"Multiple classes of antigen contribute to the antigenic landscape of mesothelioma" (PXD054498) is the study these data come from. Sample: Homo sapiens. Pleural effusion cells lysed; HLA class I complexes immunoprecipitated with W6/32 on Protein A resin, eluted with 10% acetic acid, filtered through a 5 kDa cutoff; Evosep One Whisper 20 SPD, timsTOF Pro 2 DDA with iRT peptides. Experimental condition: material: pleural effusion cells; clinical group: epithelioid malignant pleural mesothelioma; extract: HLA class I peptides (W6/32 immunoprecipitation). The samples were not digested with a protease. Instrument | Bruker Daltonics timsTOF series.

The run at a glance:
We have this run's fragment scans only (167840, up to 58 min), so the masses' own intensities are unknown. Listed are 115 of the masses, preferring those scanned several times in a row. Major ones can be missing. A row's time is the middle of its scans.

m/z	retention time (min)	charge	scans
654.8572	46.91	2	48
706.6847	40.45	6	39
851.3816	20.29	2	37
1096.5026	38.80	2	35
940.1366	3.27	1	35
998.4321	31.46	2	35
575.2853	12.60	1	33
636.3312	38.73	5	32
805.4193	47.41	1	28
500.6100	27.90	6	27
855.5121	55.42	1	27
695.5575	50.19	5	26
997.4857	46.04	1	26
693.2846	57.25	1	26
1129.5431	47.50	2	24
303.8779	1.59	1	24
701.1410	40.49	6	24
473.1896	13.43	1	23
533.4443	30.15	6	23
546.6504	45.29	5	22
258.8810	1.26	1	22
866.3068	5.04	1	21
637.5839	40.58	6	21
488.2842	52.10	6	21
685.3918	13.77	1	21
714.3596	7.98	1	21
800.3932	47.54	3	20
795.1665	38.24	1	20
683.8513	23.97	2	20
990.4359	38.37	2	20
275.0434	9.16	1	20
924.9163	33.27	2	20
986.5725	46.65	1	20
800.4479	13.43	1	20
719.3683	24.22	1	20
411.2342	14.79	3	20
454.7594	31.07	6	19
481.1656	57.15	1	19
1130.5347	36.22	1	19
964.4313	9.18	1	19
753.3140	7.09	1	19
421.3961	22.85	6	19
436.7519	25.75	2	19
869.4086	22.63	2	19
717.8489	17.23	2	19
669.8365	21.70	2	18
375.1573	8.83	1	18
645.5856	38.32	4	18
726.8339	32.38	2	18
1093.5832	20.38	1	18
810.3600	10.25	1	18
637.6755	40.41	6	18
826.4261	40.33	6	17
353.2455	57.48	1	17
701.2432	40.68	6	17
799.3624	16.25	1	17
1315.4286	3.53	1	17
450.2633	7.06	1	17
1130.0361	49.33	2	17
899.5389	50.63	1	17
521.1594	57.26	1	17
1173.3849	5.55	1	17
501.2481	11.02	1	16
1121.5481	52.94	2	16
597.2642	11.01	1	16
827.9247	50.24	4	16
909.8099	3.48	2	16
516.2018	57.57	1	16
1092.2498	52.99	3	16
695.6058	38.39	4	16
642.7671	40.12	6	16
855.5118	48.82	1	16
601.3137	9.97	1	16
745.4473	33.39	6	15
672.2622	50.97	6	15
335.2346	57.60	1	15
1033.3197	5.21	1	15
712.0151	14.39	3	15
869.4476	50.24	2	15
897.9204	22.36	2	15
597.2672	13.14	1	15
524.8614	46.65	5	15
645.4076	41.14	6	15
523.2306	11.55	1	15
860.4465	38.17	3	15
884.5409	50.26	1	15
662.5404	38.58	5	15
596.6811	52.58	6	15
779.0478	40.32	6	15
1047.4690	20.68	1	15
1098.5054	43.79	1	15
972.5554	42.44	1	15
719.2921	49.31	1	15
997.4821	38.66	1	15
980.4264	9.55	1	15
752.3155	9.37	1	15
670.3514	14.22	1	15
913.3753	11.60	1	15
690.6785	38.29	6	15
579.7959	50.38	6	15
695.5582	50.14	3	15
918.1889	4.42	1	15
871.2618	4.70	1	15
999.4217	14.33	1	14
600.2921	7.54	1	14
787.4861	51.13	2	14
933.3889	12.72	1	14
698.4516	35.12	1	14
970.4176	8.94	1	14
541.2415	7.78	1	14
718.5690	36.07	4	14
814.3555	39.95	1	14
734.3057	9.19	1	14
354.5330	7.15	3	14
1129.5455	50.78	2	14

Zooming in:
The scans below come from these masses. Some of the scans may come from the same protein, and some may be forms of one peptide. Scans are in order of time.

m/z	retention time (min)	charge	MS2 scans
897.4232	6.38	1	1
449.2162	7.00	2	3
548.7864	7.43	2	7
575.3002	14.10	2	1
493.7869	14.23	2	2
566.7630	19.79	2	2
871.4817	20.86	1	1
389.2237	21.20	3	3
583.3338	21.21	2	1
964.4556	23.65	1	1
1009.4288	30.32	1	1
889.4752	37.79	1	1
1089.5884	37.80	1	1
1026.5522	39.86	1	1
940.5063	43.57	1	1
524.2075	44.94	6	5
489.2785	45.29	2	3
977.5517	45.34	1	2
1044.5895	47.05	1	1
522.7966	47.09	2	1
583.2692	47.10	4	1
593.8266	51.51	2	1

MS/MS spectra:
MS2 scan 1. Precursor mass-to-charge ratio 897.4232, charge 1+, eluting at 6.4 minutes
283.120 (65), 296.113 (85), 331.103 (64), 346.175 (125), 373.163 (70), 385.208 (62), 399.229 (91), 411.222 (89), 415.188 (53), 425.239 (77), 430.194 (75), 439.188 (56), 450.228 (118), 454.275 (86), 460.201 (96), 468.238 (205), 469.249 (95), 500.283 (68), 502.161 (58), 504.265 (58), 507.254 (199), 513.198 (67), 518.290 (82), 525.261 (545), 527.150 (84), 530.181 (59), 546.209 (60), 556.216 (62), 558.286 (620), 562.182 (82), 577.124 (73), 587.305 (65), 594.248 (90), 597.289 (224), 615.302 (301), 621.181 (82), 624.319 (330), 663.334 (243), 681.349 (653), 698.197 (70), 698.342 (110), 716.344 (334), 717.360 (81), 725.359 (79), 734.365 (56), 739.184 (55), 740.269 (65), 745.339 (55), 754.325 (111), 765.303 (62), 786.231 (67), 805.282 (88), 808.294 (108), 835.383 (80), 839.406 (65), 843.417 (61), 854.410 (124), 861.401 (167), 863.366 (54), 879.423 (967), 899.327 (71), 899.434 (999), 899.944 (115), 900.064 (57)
Interpretation: SEGVGKGTY
Match confidence: very high
Source protein: WD repeat-containing protein 7 (WDR7, Q9Y4E6)
Peaks accounted for: 283.12 [y2+], 468.24 [y4+], 525.26 [y5+], 624.32 [y6+], 681.35 [y7+], 373.16 [b4+], 430.19 [b5+], 558.29 [b6+], 615.30 [b7+], 716.34 [b8+], 450.23 [y4-H2O+], 507.25 [y5-H2O+], 663.33 [y7-H2O+], 597.29 [b7-H2O+], 698.34 [b8-H2O+], 587.31 [a7+], 879.42 [precursor-H2O+], 469.25 [y4+ 13C]

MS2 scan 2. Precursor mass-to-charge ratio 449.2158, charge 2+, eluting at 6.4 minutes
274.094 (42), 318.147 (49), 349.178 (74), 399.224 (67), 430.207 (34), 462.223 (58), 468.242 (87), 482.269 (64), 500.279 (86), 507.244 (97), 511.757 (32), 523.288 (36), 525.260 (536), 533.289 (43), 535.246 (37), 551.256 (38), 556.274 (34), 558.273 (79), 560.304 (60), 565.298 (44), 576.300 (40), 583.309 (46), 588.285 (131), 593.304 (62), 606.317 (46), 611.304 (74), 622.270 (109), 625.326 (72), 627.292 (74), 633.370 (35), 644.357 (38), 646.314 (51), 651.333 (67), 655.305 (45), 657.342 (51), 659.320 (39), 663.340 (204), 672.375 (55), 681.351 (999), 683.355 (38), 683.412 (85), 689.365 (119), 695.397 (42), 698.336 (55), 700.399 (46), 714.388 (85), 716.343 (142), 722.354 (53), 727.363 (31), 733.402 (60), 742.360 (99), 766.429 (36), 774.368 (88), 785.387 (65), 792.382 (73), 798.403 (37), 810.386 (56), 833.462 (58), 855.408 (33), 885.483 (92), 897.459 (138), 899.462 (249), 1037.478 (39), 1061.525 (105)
The same neutral mass as scan 1, at another charge and at about the same time. Recurring here: scan 1's b6+, b8+, y4+, y5+ and y7+.
Interpretation: SEGVGKGTY
Match confidence: very high
Source protein: WD repeat-containing protein 7 (WDR7, Q9Y4E6)
Peaks accounted for: 468.24 [y4+], 525.26 [y5+], 681.35 [y7+], 810.39 [y8+], 274.09 [b3+], 558.27 [b6+], 716.34 [b8+], 507.24 [y5-H2O+], 606.32 [y6-H2O+], 663.34 [y7-H2O+], 792.38 [y8-H2O+], 698.34 [b8-H2O+]

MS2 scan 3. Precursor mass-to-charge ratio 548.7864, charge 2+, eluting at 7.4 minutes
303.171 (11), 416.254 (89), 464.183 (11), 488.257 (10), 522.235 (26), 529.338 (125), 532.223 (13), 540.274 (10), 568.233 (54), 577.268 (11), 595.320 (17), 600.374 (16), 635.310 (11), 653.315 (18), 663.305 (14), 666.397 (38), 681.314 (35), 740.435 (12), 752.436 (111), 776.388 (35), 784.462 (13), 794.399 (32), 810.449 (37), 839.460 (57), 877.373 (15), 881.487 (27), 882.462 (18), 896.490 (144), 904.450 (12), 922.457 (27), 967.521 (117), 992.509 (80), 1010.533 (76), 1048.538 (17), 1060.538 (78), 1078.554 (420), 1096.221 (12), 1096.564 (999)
Interpretation: EEATHLLQR
Match confidence: very high
Source protein: Uncharacterized protein KIAA1614 (KIAA1614, Q5VZ46)
Peaks accounted for: 303.17 [y2+], 416.25 [y3+], 529.34 [y4+], 666.40 [y5+], 967.52 [y8+], 568.23 [b5+], 681.31 [b6+], 794.40 [b7+], 922.46 [b8+], 663.31 [b6-H2O+], 776.39 [b7-H2O+], 904.45 [b8-H2O+], 653.32 [a6+], 540.27 [precursor-NH3++], 1096.56 [precursor+]

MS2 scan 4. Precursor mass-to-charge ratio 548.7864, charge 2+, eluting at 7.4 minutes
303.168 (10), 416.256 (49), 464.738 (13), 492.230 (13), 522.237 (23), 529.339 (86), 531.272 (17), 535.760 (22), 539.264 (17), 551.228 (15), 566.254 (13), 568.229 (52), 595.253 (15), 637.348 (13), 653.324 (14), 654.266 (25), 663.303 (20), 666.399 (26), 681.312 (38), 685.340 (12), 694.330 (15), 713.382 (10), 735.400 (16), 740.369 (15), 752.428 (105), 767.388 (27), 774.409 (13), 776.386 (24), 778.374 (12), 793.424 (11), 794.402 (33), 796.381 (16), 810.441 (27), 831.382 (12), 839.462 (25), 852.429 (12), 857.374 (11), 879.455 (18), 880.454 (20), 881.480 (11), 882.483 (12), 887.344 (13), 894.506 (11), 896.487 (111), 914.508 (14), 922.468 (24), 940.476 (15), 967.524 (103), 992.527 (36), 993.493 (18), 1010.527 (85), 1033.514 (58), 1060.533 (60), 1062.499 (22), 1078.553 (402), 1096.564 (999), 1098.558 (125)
Same precursor as scan 3 and at about the same time. The peaks in common include that scan's b6+, b7+, b8+, y2+, y3+, y4+, y5+ and y8+.
Interpretation: EEATHLLQR
Match confidence: high
Source protein: Uncharacterized protein KIAA1614 (KIAA1614, Q5VZ46)
Peaks accounted for: 303.17 [y2+], 416.26 [y3+], 529.34 [y4+], 666.40 [y5+], 967.52 [y8+], 568.23 [b5+], 681.31 [b6+], 794.40 [b7+], 922.47 [b8+], 663.30 [b6-H2O+], 776.39 [b7-H2O+], 653.32 [a6+], 1096.56 [precursor+]

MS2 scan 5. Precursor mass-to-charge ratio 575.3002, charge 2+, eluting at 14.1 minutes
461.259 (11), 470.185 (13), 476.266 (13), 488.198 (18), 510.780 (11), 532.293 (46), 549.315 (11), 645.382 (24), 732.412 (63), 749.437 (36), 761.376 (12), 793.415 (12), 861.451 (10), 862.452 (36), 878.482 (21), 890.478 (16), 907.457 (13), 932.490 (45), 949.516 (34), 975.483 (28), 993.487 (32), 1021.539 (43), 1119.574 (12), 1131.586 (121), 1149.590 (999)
Interpretation: EAAESIAFRR
Match confidence: very high
Source protein: Unconventional myosin-IXb (MYO9B, Q13459)
Peaks accounted for: 749.44 [y6+], 878.48 [y7+], 949.52 [y8+], 510.78 [y9++], 488.20 [b5+], 975.48 [b9+], 461.26 [y3-NH3+], 532.29 [y4-NH3+], 645.38 [y5-NH3+], 732.41 [y6-NH3+], 861.45 [y7-NH3+], 932.49 [y8-NH3+], 470.19 [b5-H2O+], 1149.59 [precursor+]

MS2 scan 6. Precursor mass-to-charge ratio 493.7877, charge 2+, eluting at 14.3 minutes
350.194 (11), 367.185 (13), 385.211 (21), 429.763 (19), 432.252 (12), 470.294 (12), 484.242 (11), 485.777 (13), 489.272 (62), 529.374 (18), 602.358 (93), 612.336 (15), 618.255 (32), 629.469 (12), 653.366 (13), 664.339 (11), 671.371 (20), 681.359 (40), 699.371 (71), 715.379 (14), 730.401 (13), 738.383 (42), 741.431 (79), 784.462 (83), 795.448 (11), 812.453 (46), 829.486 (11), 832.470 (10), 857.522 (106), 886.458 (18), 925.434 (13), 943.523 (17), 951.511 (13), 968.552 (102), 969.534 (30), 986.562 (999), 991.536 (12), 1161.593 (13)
Interpretation: EVRLGGSLR
Match confidence: very high
Source protein: Rho guanine nucleotide exchange factor 3 (ARHGEF3, Q9NR81)
Peaks accounted for: 432.25 [y4+], 489.27 [y5+], 602.36 [y6+], 857.52 [y8+], 385.21 [b3+], 612.34 [b6+], 699.37 [b7+], 812.45 [b8+], 741.43 [y7-NH3+], 681.36 [b7-H2O+], 671.37 [a7+], 784.46 [a8+], 986.56 [precursor+]

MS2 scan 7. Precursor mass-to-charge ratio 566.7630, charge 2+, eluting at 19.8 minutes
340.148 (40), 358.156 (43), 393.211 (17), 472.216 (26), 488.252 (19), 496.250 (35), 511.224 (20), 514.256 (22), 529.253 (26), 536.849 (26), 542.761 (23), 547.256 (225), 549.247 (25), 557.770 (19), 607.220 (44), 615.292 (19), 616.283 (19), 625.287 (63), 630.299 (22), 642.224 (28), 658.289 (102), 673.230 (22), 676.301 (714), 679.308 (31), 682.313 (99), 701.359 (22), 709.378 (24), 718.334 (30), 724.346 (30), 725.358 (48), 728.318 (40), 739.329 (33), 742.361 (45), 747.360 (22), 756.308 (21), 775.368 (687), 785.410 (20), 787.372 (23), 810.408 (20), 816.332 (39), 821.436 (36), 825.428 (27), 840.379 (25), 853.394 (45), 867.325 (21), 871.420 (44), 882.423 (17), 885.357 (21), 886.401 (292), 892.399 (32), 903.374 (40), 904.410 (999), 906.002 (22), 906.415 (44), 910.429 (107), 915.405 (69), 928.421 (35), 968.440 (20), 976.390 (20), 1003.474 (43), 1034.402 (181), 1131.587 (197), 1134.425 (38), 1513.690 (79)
Interpretation: EVEVEREGW
Match confidence: very high
Source protein: Tripartite motif-containing protein 26 (TRIM26, Q12899)
Peaks accounted for: 547.26 [y4+], 676.30 [y5+], 775.37 [y6+], 904.41 [y7+], 1003.47 [y8+], 358.16 [b3+], 742.36 [b6+], 871.42 [b7+], 928.42 [b8+], 529.25 [y4-H2O+], 658.29 [y5-H2O+], 886.40 [y7-H2O+], 340.15 [b3-H2O+], 724.35 [b6-H2O+], 853.39 [b7-H2O+], 910.43 [b8-H2O+], 557.77 [precursor-H2O++], 472.22 [internal-EREG], 514.26 [internal-EVER]

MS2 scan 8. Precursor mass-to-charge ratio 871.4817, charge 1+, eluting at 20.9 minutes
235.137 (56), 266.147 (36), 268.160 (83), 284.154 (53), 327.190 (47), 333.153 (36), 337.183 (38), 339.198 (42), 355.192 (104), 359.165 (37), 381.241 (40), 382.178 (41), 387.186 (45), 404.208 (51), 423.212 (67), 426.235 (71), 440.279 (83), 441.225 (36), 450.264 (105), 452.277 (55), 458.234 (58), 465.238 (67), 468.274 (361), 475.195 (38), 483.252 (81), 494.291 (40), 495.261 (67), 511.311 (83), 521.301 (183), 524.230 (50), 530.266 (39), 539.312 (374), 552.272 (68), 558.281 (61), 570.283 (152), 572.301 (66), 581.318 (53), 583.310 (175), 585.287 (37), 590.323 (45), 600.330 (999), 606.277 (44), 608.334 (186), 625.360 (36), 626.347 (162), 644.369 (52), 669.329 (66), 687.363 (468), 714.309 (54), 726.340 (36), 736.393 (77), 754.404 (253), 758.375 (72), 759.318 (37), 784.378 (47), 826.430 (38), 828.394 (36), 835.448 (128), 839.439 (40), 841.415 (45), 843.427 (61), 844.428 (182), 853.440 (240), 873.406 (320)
Interpretation: LASPVASQV
Match confidence: very high
Source protein: 1-phosphatidylinositol 4,5-bisphosphate phosphodiesterase beta-2 (PLCB2, Q00722)
Peaks accounted for: 404.21 [y4+], 600.33 [y6+], 687.36 [y7+], 468.27 [b5+], 539.31 [b6+], 626.35 [b7+], 754.40 [b8+], 387.19 [y4-NH3+], 583.31 [y6-NH3+], 450.26 [b5-H2O+], 521.30 [b6-H2O+], 608.33 [b7-H2O+], 736.39 [b8-H2O+], 440.28 [a5+], 511.31 [a6+], 266.15 [internal-SPV-H2O], 268.16 [internal-PVA], 284.15 [internal-SPV], 355.19 [internal-ASPV], 483.25 [internal-PVASQ]

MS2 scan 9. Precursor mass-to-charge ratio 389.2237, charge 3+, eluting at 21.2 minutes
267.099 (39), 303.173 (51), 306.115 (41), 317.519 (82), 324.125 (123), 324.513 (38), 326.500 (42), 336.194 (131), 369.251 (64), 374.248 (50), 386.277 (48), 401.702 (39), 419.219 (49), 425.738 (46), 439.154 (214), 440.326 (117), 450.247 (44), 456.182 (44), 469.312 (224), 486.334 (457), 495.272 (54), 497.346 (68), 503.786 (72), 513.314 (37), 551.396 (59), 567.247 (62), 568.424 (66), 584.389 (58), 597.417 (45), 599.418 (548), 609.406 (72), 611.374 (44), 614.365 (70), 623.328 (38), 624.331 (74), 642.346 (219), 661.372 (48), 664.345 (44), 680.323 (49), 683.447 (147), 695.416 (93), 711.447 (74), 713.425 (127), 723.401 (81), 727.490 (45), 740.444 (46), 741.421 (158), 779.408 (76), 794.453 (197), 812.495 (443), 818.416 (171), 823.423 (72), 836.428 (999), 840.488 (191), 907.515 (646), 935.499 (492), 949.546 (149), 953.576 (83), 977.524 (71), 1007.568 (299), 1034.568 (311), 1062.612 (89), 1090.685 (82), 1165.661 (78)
Interpretation: GHEDKIRVVL
Match confidence: very high
Source protein: EH domain-containing protein 2 (EHD2, Q9NZN4)
Peaks accounted for: 486.33 [y4+], 599.42 [y5+], 324.13 [b3+], 439.15 [b4+], 567.25 [b5+], 680.32 [b6+], 836.43 [b7+], 935.50 [b8+], 1034.57 [b9+], 469.31 [y4-NH3+], 953.58 [y8-H2O+], 306.12 [b3-H2O+], 818.42 [b7-H2O+], 1165.66 [precursor+], 369.25 [internal-IRV], 497.35 [internal-KIRV], 513.31 [internal-DKIR]

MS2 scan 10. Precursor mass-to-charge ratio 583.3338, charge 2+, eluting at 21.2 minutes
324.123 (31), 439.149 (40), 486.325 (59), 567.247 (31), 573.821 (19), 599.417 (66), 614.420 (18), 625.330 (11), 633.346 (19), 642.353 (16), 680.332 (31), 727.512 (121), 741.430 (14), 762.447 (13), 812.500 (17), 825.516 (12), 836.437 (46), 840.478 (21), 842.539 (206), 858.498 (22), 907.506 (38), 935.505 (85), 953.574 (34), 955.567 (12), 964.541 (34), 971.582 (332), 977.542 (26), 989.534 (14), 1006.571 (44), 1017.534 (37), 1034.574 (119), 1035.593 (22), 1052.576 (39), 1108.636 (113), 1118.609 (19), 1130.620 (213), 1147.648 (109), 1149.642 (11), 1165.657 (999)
The same neutral mass as scan 9, in a different charge state and at about the same time. Shared peaks include scan 9's b3+, b4+, b5+, b6+, b7+, b8+, b9+ and y5+.
Interpretation: GHEDKIRVVL
Match confidence: very high
Source protein: EH domain-containing protein 2 (EHD2, Q9NZN4)
Peaks accounted for: 599.42 [y5+], 727.51 [y6+], 842.54 [y7+], 971.58 [y8+], 1108.64 [y9+], 324.12 [b3+], 439.15 [b4+], 567.25 [b5+], 680.33 [b6+], 836.44 [b7+], 935.51 [b8+], 1034.57 [b9+], 825.52 [y7-NH3+], 953.57 [y8-H2O+], 1017.53 [b9-NH3+], 907.51 [a8+], 1006.57 [a9+], 1165.66 [precursor+], 1035.59 [b9+ 13C]

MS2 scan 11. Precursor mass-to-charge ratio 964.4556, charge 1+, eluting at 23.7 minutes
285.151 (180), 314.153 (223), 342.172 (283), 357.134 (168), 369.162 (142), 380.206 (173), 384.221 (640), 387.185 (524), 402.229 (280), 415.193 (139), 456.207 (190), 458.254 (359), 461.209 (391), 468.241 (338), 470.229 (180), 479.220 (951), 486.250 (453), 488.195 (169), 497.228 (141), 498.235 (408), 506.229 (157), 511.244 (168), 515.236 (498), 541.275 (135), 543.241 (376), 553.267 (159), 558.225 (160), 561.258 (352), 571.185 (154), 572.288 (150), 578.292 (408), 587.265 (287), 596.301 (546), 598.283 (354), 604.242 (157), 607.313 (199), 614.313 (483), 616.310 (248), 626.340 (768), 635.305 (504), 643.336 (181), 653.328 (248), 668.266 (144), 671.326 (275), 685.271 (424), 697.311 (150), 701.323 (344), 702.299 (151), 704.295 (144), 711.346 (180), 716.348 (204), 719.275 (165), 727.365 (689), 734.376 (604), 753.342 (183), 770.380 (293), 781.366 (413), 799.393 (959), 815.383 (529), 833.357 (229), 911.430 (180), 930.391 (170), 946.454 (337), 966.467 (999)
Interpretation: TEVGVQGGAF
Match confidence: high
Source protein: EH domain-containing protein 2 (EHD2, Q9NZN4)
Peaks accounted for: 479.22 [y5+], 578.29 [y6+], 635.31 [y7+], 734.38 [y8+], 387.19 [b4+], 486.25 [b5+], 614.31 [b6+], 671.33 [b7+], 799.39 [b9+], 561.26 [y6-NH3+], 468.24 [b5-H2O+], 596.30 [b6-H2O+], 653.33 [b7-H2O+], 711.35 [b8-NH3+], 781.37 [b9-H2O+], 458.25 [a5+], 643.34 [a7+], 946.45 [precursor-H2O+], 285.15 [internal-GVQ], 342.17 [internal-GVQG], 384.22 [internal-VGVQ]

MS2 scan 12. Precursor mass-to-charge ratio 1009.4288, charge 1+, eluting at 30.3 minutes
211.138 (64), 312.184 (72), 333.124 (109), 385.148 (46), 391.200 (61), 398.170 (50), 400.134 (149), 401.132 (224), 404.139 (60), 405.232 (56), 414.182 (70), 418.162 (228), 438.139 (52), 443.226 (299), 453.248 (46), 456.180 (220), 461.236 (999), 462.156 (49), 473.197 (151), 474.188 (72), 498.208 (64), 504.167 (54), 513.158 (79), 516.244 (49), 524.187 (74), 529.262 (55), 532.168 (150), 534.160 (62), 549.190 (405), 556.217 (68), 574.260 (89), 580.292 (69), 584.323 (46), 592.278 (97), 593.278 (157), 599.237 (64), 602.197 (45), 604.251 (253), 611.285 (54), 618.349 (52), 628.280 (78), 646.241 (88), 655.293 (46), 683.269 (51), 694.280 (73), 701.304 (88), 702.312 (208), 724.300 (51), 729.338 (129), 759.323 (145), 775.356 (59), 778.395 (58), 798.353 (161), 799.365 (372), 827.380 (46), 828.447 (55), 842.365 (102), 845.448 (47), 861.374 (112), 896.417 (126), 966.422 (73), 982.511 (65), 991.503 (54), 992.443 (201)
Interpretation: SESNMPLTM
Match confidence: high
Source protein: 1-phosphatidylinositol 4,5-bisphosphate phosphodiesterase beta-2 (PLCB2, Q00722)
Peaks accounted for: 461.24 [y4+], 592.28 [y5+], 549.19 [b5+], 646.24 [b6+], 759.32 [b7+], 443.23 [y4-H2O+], 574.26 [y5-H2O+], 532.17 [b5-NH3+], 842.37 [b8-H2O+], 211.14 [internal-PL], 312.18 [internal-PLT], 333.12 [internal-SNM], 462.16 [internal-ESNM]

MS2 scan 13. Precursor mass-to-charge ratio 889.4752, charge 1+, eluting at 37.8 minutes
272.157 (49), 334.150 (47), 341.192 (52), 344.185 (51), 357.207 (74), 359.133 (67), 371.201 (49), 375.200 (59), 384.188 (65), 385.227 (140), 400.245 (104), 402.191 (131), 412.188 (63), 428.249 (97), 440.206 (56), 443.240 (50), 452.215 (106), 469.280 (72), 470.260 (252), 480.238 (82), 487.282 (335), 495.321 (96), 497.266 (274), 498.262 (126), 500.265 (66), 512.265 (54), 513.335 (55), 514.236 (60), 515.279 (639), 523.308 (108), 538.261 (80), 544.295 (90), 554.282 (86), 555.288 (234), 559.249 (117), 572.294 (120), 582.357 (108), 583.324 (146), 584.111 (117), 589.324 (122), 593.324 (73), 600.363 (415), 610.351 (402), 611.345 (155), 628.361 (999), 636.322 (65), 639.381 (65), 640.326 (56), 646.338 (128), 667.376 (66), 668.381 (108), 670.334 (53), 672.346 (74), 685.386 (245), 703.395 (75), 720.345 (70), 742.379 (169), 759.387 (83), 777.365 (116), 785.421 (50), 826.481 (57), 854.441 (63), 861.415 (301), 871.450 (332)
Interpretation: DKGTLIGW
Match confidence: very high
Source protein: Hexokinase HKDC1 (HKDC1, Q2TB90)
Peaks accounted for: 375.20 [y3+], 589.32 [y5+], 646.34 [y6+], 402.19 [b4+], 515.28 [b5+], 628.36 [b6+], 685.39 [b7+], 384.19 [b4-H2O+], 497.27 [b5-H2O+], 498.26 [b5-NH3+], 610.35 [b6-H2O+], 611.35 [b6-NH3+], 667.38 [b7-H2O+], 487.28 [a5+], 600.36 [a6+], 871.45 [precursor-H2O+], 272.16 [internal-GTL]

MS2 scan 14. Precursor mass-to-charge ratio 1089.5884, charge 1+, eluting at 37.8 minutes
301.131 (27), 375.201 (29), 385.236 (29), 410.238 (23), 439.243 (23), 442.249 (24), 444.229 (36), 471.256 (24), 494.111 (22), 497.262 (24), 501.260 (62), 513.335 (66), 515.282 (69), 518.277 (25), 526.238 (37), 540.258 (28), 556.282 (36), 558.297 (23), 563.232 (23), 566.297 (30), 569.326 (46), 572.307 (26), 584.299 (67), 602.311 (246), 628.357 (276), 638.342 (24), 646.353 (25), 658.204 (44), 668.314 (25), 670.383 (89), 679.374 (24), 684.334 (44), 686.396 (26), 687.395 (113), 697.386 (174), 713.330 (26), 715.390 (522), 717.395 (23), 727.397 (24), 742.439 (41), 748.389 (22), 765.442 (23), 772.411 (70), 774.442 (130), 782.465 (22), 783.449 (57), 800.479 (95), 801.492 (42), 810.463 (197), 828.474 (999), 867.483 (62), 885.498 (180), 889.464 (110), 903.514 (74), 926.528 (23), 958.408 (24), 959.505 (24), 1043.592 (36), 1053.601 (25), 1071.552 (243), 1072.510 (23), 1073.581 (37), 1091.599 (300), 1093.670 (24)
Compared with scan 13, this peptide measures about 200.11 Da heavier. Recurring here: scan 13's y3+ and y6+. Moved by the same mass: scan 13's b4+ to 602.31 (b6+ here), b5+ to 715.39 (b7+ here), b6+ to 828.47 (b8+ here), b7+ to 885.50 (b9+ here).
Interpretation: SIDKGTLIGW
Match confidence: very high
Source protein: Hexokinase HKDC1 (HKDC1, Q2TB90)
Peaks accounted for: 375.20 [y3+], 646.35 [y6+], 774.44 [y7+], 889.46 [y8+], 444.23 [b4+], 501.26 [b5+], 602.31 [b6+], 715.39 [b7+], 828.47 [b8+], 885.50 [b9+], 584.30 [b6-H2O+], 697.39 [b7-H2O+], 810.46 [b8-H2O+], 867.48 [b9-H2O+], 687.40 [a7+], 800.48 [a8+], 1071.55 [precursor-H2O+], 385.24 [internal-GTLI], 801.49 [a8+ 13C]

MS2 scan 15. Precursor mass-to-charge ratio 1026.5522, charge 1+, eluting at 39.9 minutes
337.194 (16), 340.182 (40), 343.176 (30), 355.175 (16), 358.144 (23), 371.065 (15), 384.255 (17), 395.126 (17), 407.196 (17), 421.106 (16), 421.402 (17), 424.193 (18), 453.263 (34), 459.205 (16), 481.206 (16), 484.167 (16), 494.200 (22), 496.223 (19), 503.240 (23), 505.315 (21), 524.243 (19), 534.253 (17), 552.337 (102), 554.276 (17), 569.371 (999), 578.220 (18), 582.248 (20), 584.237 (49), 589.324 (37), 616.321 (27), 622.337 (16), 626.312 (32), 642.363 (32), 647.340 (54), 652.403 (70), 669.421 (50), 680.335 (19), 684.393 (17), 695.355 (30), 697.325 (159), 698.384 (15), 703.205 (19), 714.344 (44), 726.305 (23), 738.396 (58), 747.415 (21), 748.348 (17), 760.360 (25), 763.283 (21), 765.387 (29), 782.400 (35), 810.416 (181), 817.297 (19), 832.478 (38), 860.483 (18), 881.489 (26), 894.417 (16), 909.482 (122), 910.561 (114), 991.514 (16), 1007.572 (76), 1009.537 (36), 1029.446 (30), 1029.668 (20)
Interpretation: GHYPEILVV
Match confidence: very high
Source protein: WD repeat-containing protein 7 (WDR7, Q9Y4E6)
Peaks accounted for: 669.42 [y6+], 832.48 [y7+], 358.14 [b3+], 584.24 [b5+], 697.33 [b6+], 810.42 [b7+], 909.48 [b8+], 881.49 [a8+], 1009.54 [precursor-NH3+], 340.18 [internal-PEI], 453.26 [internal-PEIL], 503.24 [internal-YPEI], 552.34 [internal-PEILV]

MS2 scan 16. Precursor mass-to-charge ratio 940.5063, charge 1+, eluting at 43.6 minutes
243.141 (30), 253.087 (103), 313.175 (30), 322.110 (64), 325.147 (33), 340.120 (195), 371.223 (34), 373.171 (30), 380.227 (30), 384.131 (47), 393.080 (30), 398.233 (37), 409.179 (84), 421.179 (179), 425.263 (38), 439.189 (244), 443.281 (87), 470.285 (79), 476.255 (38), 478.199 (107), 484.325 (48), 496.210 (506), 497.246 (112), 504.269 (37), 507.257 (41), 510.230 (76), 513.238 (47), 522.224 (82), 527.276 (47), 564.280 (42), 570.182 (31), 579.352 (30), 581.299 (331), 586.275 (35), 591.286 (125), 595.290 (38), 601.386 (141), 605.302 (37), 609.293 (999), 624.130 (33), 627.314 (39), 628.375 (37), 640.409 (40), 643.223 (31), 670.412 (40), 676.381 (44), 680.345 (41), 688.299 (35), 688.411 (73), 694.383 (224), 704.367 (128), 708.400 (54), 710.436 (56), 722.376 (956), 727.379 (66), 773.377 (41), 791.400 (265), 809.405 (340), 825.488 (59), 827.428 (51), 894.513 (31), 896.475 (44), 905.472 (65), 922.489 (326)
Interpretation: DHSVGLLSL
Match confidence: very high
Source protein: WD repeat-containing protein 7 (WDR7, Q9Y4E6)
Peaks accounted for: 601.39 [y6+], 688.41 [y7+], 253.09 [b2+], 340.12 [b3+], 439.19 [b4+], 496.21 [b5+], 609.29 [b6+], 722.38 [b7+], 809.41 [b8+], 670.41 [y7-H2O+], 421.18 [b4-H2O+], 478.20 [b5-H2O+], 591.29 [b6-H2O+], 704.37 [b7-H2O+], 791.40 [b8-H2O+], 581.30 [a6+], 694.38 [a7+], 922.49 [precursor-H2O+], 371.22 [internal-GLLS]

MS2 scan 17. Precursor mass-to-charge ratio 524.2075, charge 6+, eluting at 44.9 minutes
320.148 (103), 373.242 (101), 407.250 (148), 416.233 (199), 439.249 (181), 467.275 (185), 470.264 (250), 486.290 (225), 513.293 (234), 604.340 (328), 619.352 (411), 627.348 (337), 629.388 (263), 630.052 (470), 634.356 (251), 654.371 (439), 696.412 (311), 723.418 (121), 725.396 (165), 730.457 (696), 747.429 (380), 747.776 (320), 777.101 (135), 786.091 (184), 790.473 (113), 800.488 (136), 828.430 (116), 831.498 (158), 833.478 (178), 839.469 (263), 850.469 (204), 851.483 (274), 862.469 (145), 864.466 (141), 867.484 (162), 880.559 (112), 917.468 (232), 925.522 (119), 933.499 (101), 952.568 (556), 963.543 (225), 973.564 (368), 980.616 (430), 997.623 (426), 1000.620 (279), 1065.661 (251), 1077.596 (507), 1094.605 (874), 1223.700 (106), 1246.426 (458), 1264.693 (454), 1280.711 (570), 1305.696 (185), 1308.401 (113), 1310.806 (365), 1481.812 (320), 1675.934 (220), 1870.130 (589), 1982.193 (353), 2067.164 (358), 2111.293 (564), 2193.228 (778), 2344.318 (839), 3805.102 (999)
Interpretation: no confident match

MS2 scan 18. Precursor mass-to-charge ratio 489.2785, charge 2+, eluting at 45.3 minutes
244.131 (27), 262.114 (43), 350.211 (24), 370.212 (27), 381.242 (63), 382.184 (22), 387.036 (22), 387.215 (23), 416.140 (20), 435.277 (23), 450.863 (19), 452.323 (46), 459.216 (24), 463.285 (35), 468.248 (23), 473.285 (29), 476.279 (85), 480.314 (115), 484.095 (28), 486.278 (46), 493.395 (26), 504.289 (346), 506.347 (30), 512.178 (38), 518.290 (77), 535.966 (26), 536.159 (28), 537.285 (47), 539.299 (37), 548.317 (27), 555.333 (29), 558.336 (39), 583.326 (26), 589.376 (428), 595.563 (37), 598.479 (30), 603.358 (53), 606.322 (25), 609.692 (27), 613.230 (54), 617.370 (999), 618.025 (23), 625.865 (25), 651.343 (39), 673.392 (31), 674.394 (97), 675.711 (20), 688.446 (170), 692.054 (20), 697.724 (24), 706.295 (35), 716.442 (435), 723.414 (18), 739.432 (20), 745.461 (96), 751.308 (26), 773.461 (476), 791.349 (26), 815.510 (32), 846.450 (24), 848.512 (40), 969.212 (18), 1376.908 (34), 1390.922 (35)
Interpretation: HVGPILVGW
Match confidence: very high
Source protein: Rho guanine nucleotide exchange factor 3 (ARHGEF3, Q9NR81)
Peaks accounted for: 262.11 [y2+], 504.29 [b5+], 617.37 [b6+], 716.44 [b7+], 773.46 [b8+], 486.28 [b5-H2O+], 589.38 [a6+], 688.45 [a7+], 745.46 [a8+], 381.24 [internal-GPIL], 480.31 [internal-PILVG]

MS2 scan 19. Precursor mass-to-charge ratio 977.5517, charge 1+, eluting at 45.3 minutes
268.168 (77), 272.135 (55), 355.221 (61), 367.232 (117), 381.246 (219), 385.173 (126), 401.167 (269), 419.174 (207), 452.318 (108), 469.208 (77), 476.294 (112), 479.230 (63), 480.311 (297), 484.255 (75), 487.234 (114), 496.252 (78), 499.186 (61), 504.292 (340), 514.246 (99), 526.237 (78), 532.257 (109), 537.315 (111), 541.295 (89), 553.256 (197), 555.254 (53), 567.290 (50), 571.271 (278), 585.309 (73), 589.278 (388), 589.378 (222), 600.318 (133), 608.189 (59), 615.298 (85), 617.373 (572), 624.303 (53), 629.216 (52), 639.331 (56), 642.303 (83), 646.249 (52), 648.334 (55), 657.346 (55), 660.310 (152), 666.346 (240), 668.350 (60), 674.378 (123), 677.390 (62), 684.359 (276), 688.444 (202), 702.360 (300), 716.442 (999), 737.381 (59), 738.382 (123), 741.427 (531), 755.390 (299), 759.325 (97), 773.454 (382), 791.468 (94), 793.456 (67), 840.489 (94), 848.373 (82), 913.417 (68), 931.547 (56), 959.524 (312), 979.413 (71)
The same neutral mass as scan 18, at another charge and at about the same time. Shared peaks include that scan's b5+, b6+, b7+ and b8+.
Interpretation: HVGPILVGW
Match confidence: very high
Source protein: Rho guanine nucleotide exchange factor 3 (ARHGEF3, Q9NR81)
Peaks accounted for: 741.43 [y7+], 840.49 [y8+], 504.29 [b5+], 617.37 [b6+], 716.44 [b7+], 773.45 [b8+], 476.29 [a5+], 589.38 [a6+], 688.44 [a7+], 959.52 [precursor-H2O+], 268.17 [internal-GPI], 367.23 [internal-VGPI], 381.25 [internal-GPIL], 480.31 [internal-PILVG]

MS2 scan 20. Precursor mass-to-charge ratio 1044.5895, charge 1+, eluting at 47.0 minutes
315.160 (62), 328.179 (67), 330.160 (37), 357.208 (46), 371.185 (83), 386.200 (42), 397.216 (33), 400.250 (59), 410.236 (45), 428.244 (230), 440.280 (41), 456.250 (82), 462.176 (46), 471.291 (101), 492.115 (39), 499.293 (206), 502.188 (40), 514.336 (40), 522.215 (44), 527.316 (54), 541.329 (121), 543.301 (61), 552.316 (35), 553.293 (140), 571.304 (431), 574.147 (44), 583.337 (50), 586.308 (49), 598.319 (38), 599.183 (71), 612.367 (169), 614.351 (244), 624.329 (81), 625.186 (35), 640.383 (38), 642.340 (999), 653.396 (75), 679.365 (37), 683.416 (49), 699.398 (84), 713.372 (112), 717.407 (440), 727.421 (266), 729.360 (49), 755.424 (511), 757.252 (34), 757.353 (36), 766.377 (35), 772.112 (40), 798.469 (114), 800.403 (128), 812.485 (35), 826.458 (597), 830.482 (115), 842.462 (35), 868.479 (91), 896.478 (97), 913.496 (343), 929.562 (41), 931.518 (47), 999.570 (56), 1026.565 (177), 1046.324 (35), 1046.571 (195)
Interpretation: DVIKDAIASL
Match confidence: very high
Source protein: Unconventional myosin-IXb (MYO9B, Q13459)
Peaks accounted for: 717.41 [y7+], 830.48 [y8+], 929.56 [y9+], 328.18 [b3+], 571.30 [b5+], 642.34 [b6+], 755.42 [b7+], 826.46 [b8+], 913.50 [b9+], 699.40 [y7-H2O+], 812.49 [y8-H2O+], 553.29 [b5-H2O+], 624.33 [b6-H2O+], 543.30 [a5+], 614.35 [a6+], 727.42 [a7+], 798.47 [a8+], 1026.57 [precursor-H2O+], 315.16 [internal-KDA], 357.21 [internal-IKD], 371.19 [internal-DAIA], 428.24 [internal-IKDA]

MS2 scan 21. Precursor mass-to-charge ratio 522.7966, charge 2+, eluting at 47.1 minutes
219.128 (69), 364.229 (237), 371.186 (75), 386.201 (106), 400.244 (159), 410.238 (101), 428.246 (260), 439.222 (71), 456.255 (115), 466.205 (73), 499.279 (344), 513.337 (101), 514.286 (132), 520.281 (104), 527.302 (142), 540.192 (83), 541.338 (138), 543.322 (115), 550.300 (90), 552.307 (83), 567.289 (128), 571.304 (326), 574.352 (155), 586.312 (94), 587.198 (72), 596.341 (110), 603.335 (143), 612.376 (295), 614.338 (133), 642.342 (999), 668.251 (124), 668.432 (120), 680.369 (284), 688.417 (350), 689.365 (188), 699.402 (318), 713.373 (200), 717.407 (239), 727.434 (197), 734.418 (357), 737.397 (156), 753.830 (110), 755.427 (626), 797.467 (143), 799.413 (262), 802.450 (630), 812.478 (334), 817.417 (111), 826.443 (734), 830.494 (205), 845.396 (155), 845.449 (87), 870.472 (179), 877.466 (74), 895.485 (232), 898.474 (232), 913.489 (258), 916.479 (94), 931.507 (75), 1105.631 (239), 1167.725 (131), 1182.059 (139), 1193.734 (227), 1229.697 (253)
The same neutral mass as scan 20, in a different charge state and at about the same time. Shared peaks include scan 20's b5+, b6+, b7+, b8+, b9+, y7+ and y8+.
Interpretation: DVIKDAIASL
Match confidence: very high
Source protein: Unconventional myosin-IXb (MYO9B, Q13459)
Peaks accounted for: 219.13 [y2+], 717.41 [y7+], 830.49 [y8+], 571.30 [b5+], 642.34 [b6+], 755.43 [b7+], 826.44 [b8+], 913.49 [b9+], 699.40 [y7-H2O+], 812.48 [y8-H2O+], 737.40 [b7-H2O+], 895.49 [b9-H2O+], 614.34 [a6+], 727.43 [a7+], 514.29 [precursor-NH3++], 371.19 [internal-DAIA], 428.25 [internal-IKDA]

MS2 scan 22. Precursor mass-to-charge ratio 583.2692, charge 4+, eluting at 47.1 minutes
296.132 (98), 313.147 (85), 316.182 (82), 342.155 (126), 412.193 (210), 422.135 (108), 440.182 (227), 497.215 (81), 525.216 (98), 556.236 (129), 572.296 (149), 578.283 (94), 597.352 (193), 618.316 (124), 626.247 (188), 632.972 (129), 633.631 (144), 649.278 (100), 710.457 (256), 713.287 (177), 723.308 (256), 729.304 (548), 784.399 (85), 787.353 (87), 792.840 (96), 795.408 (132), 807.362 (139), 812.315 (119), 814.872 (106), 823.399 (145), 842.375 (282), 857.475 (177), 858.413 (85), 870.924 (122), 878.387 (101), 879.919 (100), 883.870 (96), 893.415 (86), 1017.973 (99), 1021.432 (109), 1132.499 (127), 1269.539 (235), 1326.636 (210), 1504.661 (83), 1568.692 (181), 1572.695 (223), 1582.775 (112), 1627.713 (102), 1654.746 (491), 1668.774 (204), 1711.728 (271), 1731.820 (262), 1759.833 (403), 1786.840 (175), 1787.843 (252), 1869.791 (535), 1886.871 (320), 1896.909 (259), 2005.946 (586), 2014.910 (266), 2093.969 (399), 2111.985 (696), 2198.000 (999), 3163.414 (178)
Interpretation: no reliable match

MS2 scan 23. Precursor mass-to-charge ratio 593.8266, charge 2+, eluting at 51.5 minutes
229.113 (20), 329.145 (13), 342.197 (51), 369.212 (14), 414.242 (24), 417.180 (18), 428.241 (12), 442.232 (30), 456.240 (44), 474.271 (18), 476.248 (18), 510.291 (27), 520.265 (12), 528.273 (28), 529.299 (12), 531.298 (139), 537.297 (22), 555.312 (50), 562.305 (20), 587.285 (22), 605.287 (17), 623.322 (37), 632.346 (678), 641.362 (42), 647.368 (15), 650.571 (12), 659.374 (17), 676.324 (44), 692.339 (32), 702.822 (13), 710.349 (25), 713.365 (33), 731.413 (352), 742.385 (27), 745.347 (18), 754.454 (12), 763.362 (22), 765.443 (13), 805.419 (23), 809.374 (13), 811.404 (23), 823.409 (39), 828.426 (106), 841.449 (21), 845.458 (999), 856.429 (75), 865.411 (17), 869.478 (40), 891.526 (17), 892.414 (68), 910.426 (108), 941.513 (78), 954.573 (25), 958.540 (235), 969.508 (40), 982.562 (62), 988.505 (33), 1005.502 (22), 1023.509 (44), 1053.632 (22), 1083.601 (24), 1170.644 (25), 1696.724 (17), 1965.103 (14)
Interpretation: DLINVTGRLW
Match confidence: very high
Source protein: Lariat debranching enzyme (DBR1, Q9UK59)
Peaks accounted for: 474.27 [y3+], 531.30 [y4+], 632.35 [y5+], 731.41 [y6+], 845.46 [y7+], 958.54 [y8+], 229.11 [b2+], 342.20 [b3+], 456.24 [b4+], 555.31 [b5+], 713.37 [b7+], 869.48 [b8+], 982.56 [b9+], 828.43 [y7-NH3+], 941.51 [y8-NH3+], 1053.63 [y9-H2O+], 537.30 [b5-H2O+], 428.24 [a4+], 954.57 [a9+], 414.24 [internal-VTGR]
Looks chimeric with: AEFKEAFSLF (2+), giving 476.25 [b4+], 605.29 [b5+], 676.32 [b6+], 841.45 [y7+], 910.43 [b8+], 988.51 [y8+], 1023.51 [b9+]

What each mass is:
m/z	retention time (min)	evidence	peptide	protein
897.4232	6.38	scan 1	SEGVGKGTY	WDR7
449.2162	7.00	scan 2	SEGVGKGTY	WDR7
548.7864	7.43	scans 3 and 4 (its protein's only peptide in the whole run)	EEATHLLQR	KIAA1614 (rests on one peptide)
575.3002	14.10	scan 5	EAAESIAFRR	MYO9B
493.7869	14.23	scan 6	EVRLGGSLR	ARHGEF3
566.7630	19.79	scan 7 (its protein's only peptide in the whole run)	EVEVEREGW	TRIM26 (rests on one peptide)
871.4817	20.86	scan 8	LASPVASQV	PLCB2
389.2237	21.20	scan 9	GHEDKIRVVL	EHD2
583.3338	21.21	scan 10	GHEDKIRVVL	EHD2
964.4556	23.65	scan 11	TEVGVQGGAF	EHD2
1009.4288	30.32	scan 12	SESNMPLTM	PLCB2
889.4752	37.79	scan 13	DKGTLIGW	HKDC1
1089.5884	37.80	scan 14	SIDKGTLIGW	HKDC1
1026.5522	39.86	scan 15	GHYPEILVV	WDR7
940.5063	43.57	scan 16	DHSVGLLSL	WDR7
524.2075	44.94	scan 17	no label	-
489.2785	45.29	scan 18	HVGPILVGW	ARHGEF3
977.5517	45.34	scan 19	HVGPILVGW	ARHGEF3
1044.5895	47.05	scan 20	DVIKDAIASL	MYO9B
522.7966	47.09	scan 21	DVIKDAIASL	MYO9B
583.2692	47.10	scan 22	no label	-
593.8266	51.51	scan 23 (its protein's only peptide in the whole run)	DLINVTGRLW	DBR1 (rests on one peptide)

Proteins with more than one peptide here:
- Scans 1, 2, 15 and 16: 3 peptides of WD repeat-containing protein 7 (WDR7, Q9Y4E6). These scans cover residues 133-141, 539-547 and 872-880 of its 1490 residues.
- Scans 5, 20 and 21: 2 peptides of Unconventional myosin-IXb (MYO9B, Q13459). These scans cover residues 46-55 and 1899-1908 of its 2157 residues.
- Scans 6, 18 and 19: 2 peptides of Rho guanine nucleotide exchange factor 3 (ARHGEF3, Q9NR81). These scans cover residues 196-204 and 393-401 of its 526 residues.
- Scans 8 and 12: 2 peptides of 1-phosphatidylinositol 4,5-bisphosphate phosphodiesterase beta-2 (PLCB2, Q00722). These scans cover residues 784-792 and 847-855 of its 1185 residues.
- Scans 9, 10 and 11: 2 peptides of EH domain-containing protein 2 (EHD2, Q9NZN4). These scans cover residues 209-218 and 405-414 of its 543 residues.
- Scans 13 and 14: 2 peptides of Hexokinase HKDC1 (HKDC1, Q2TB90). These scans cover residues 609-618 of its 917 residues.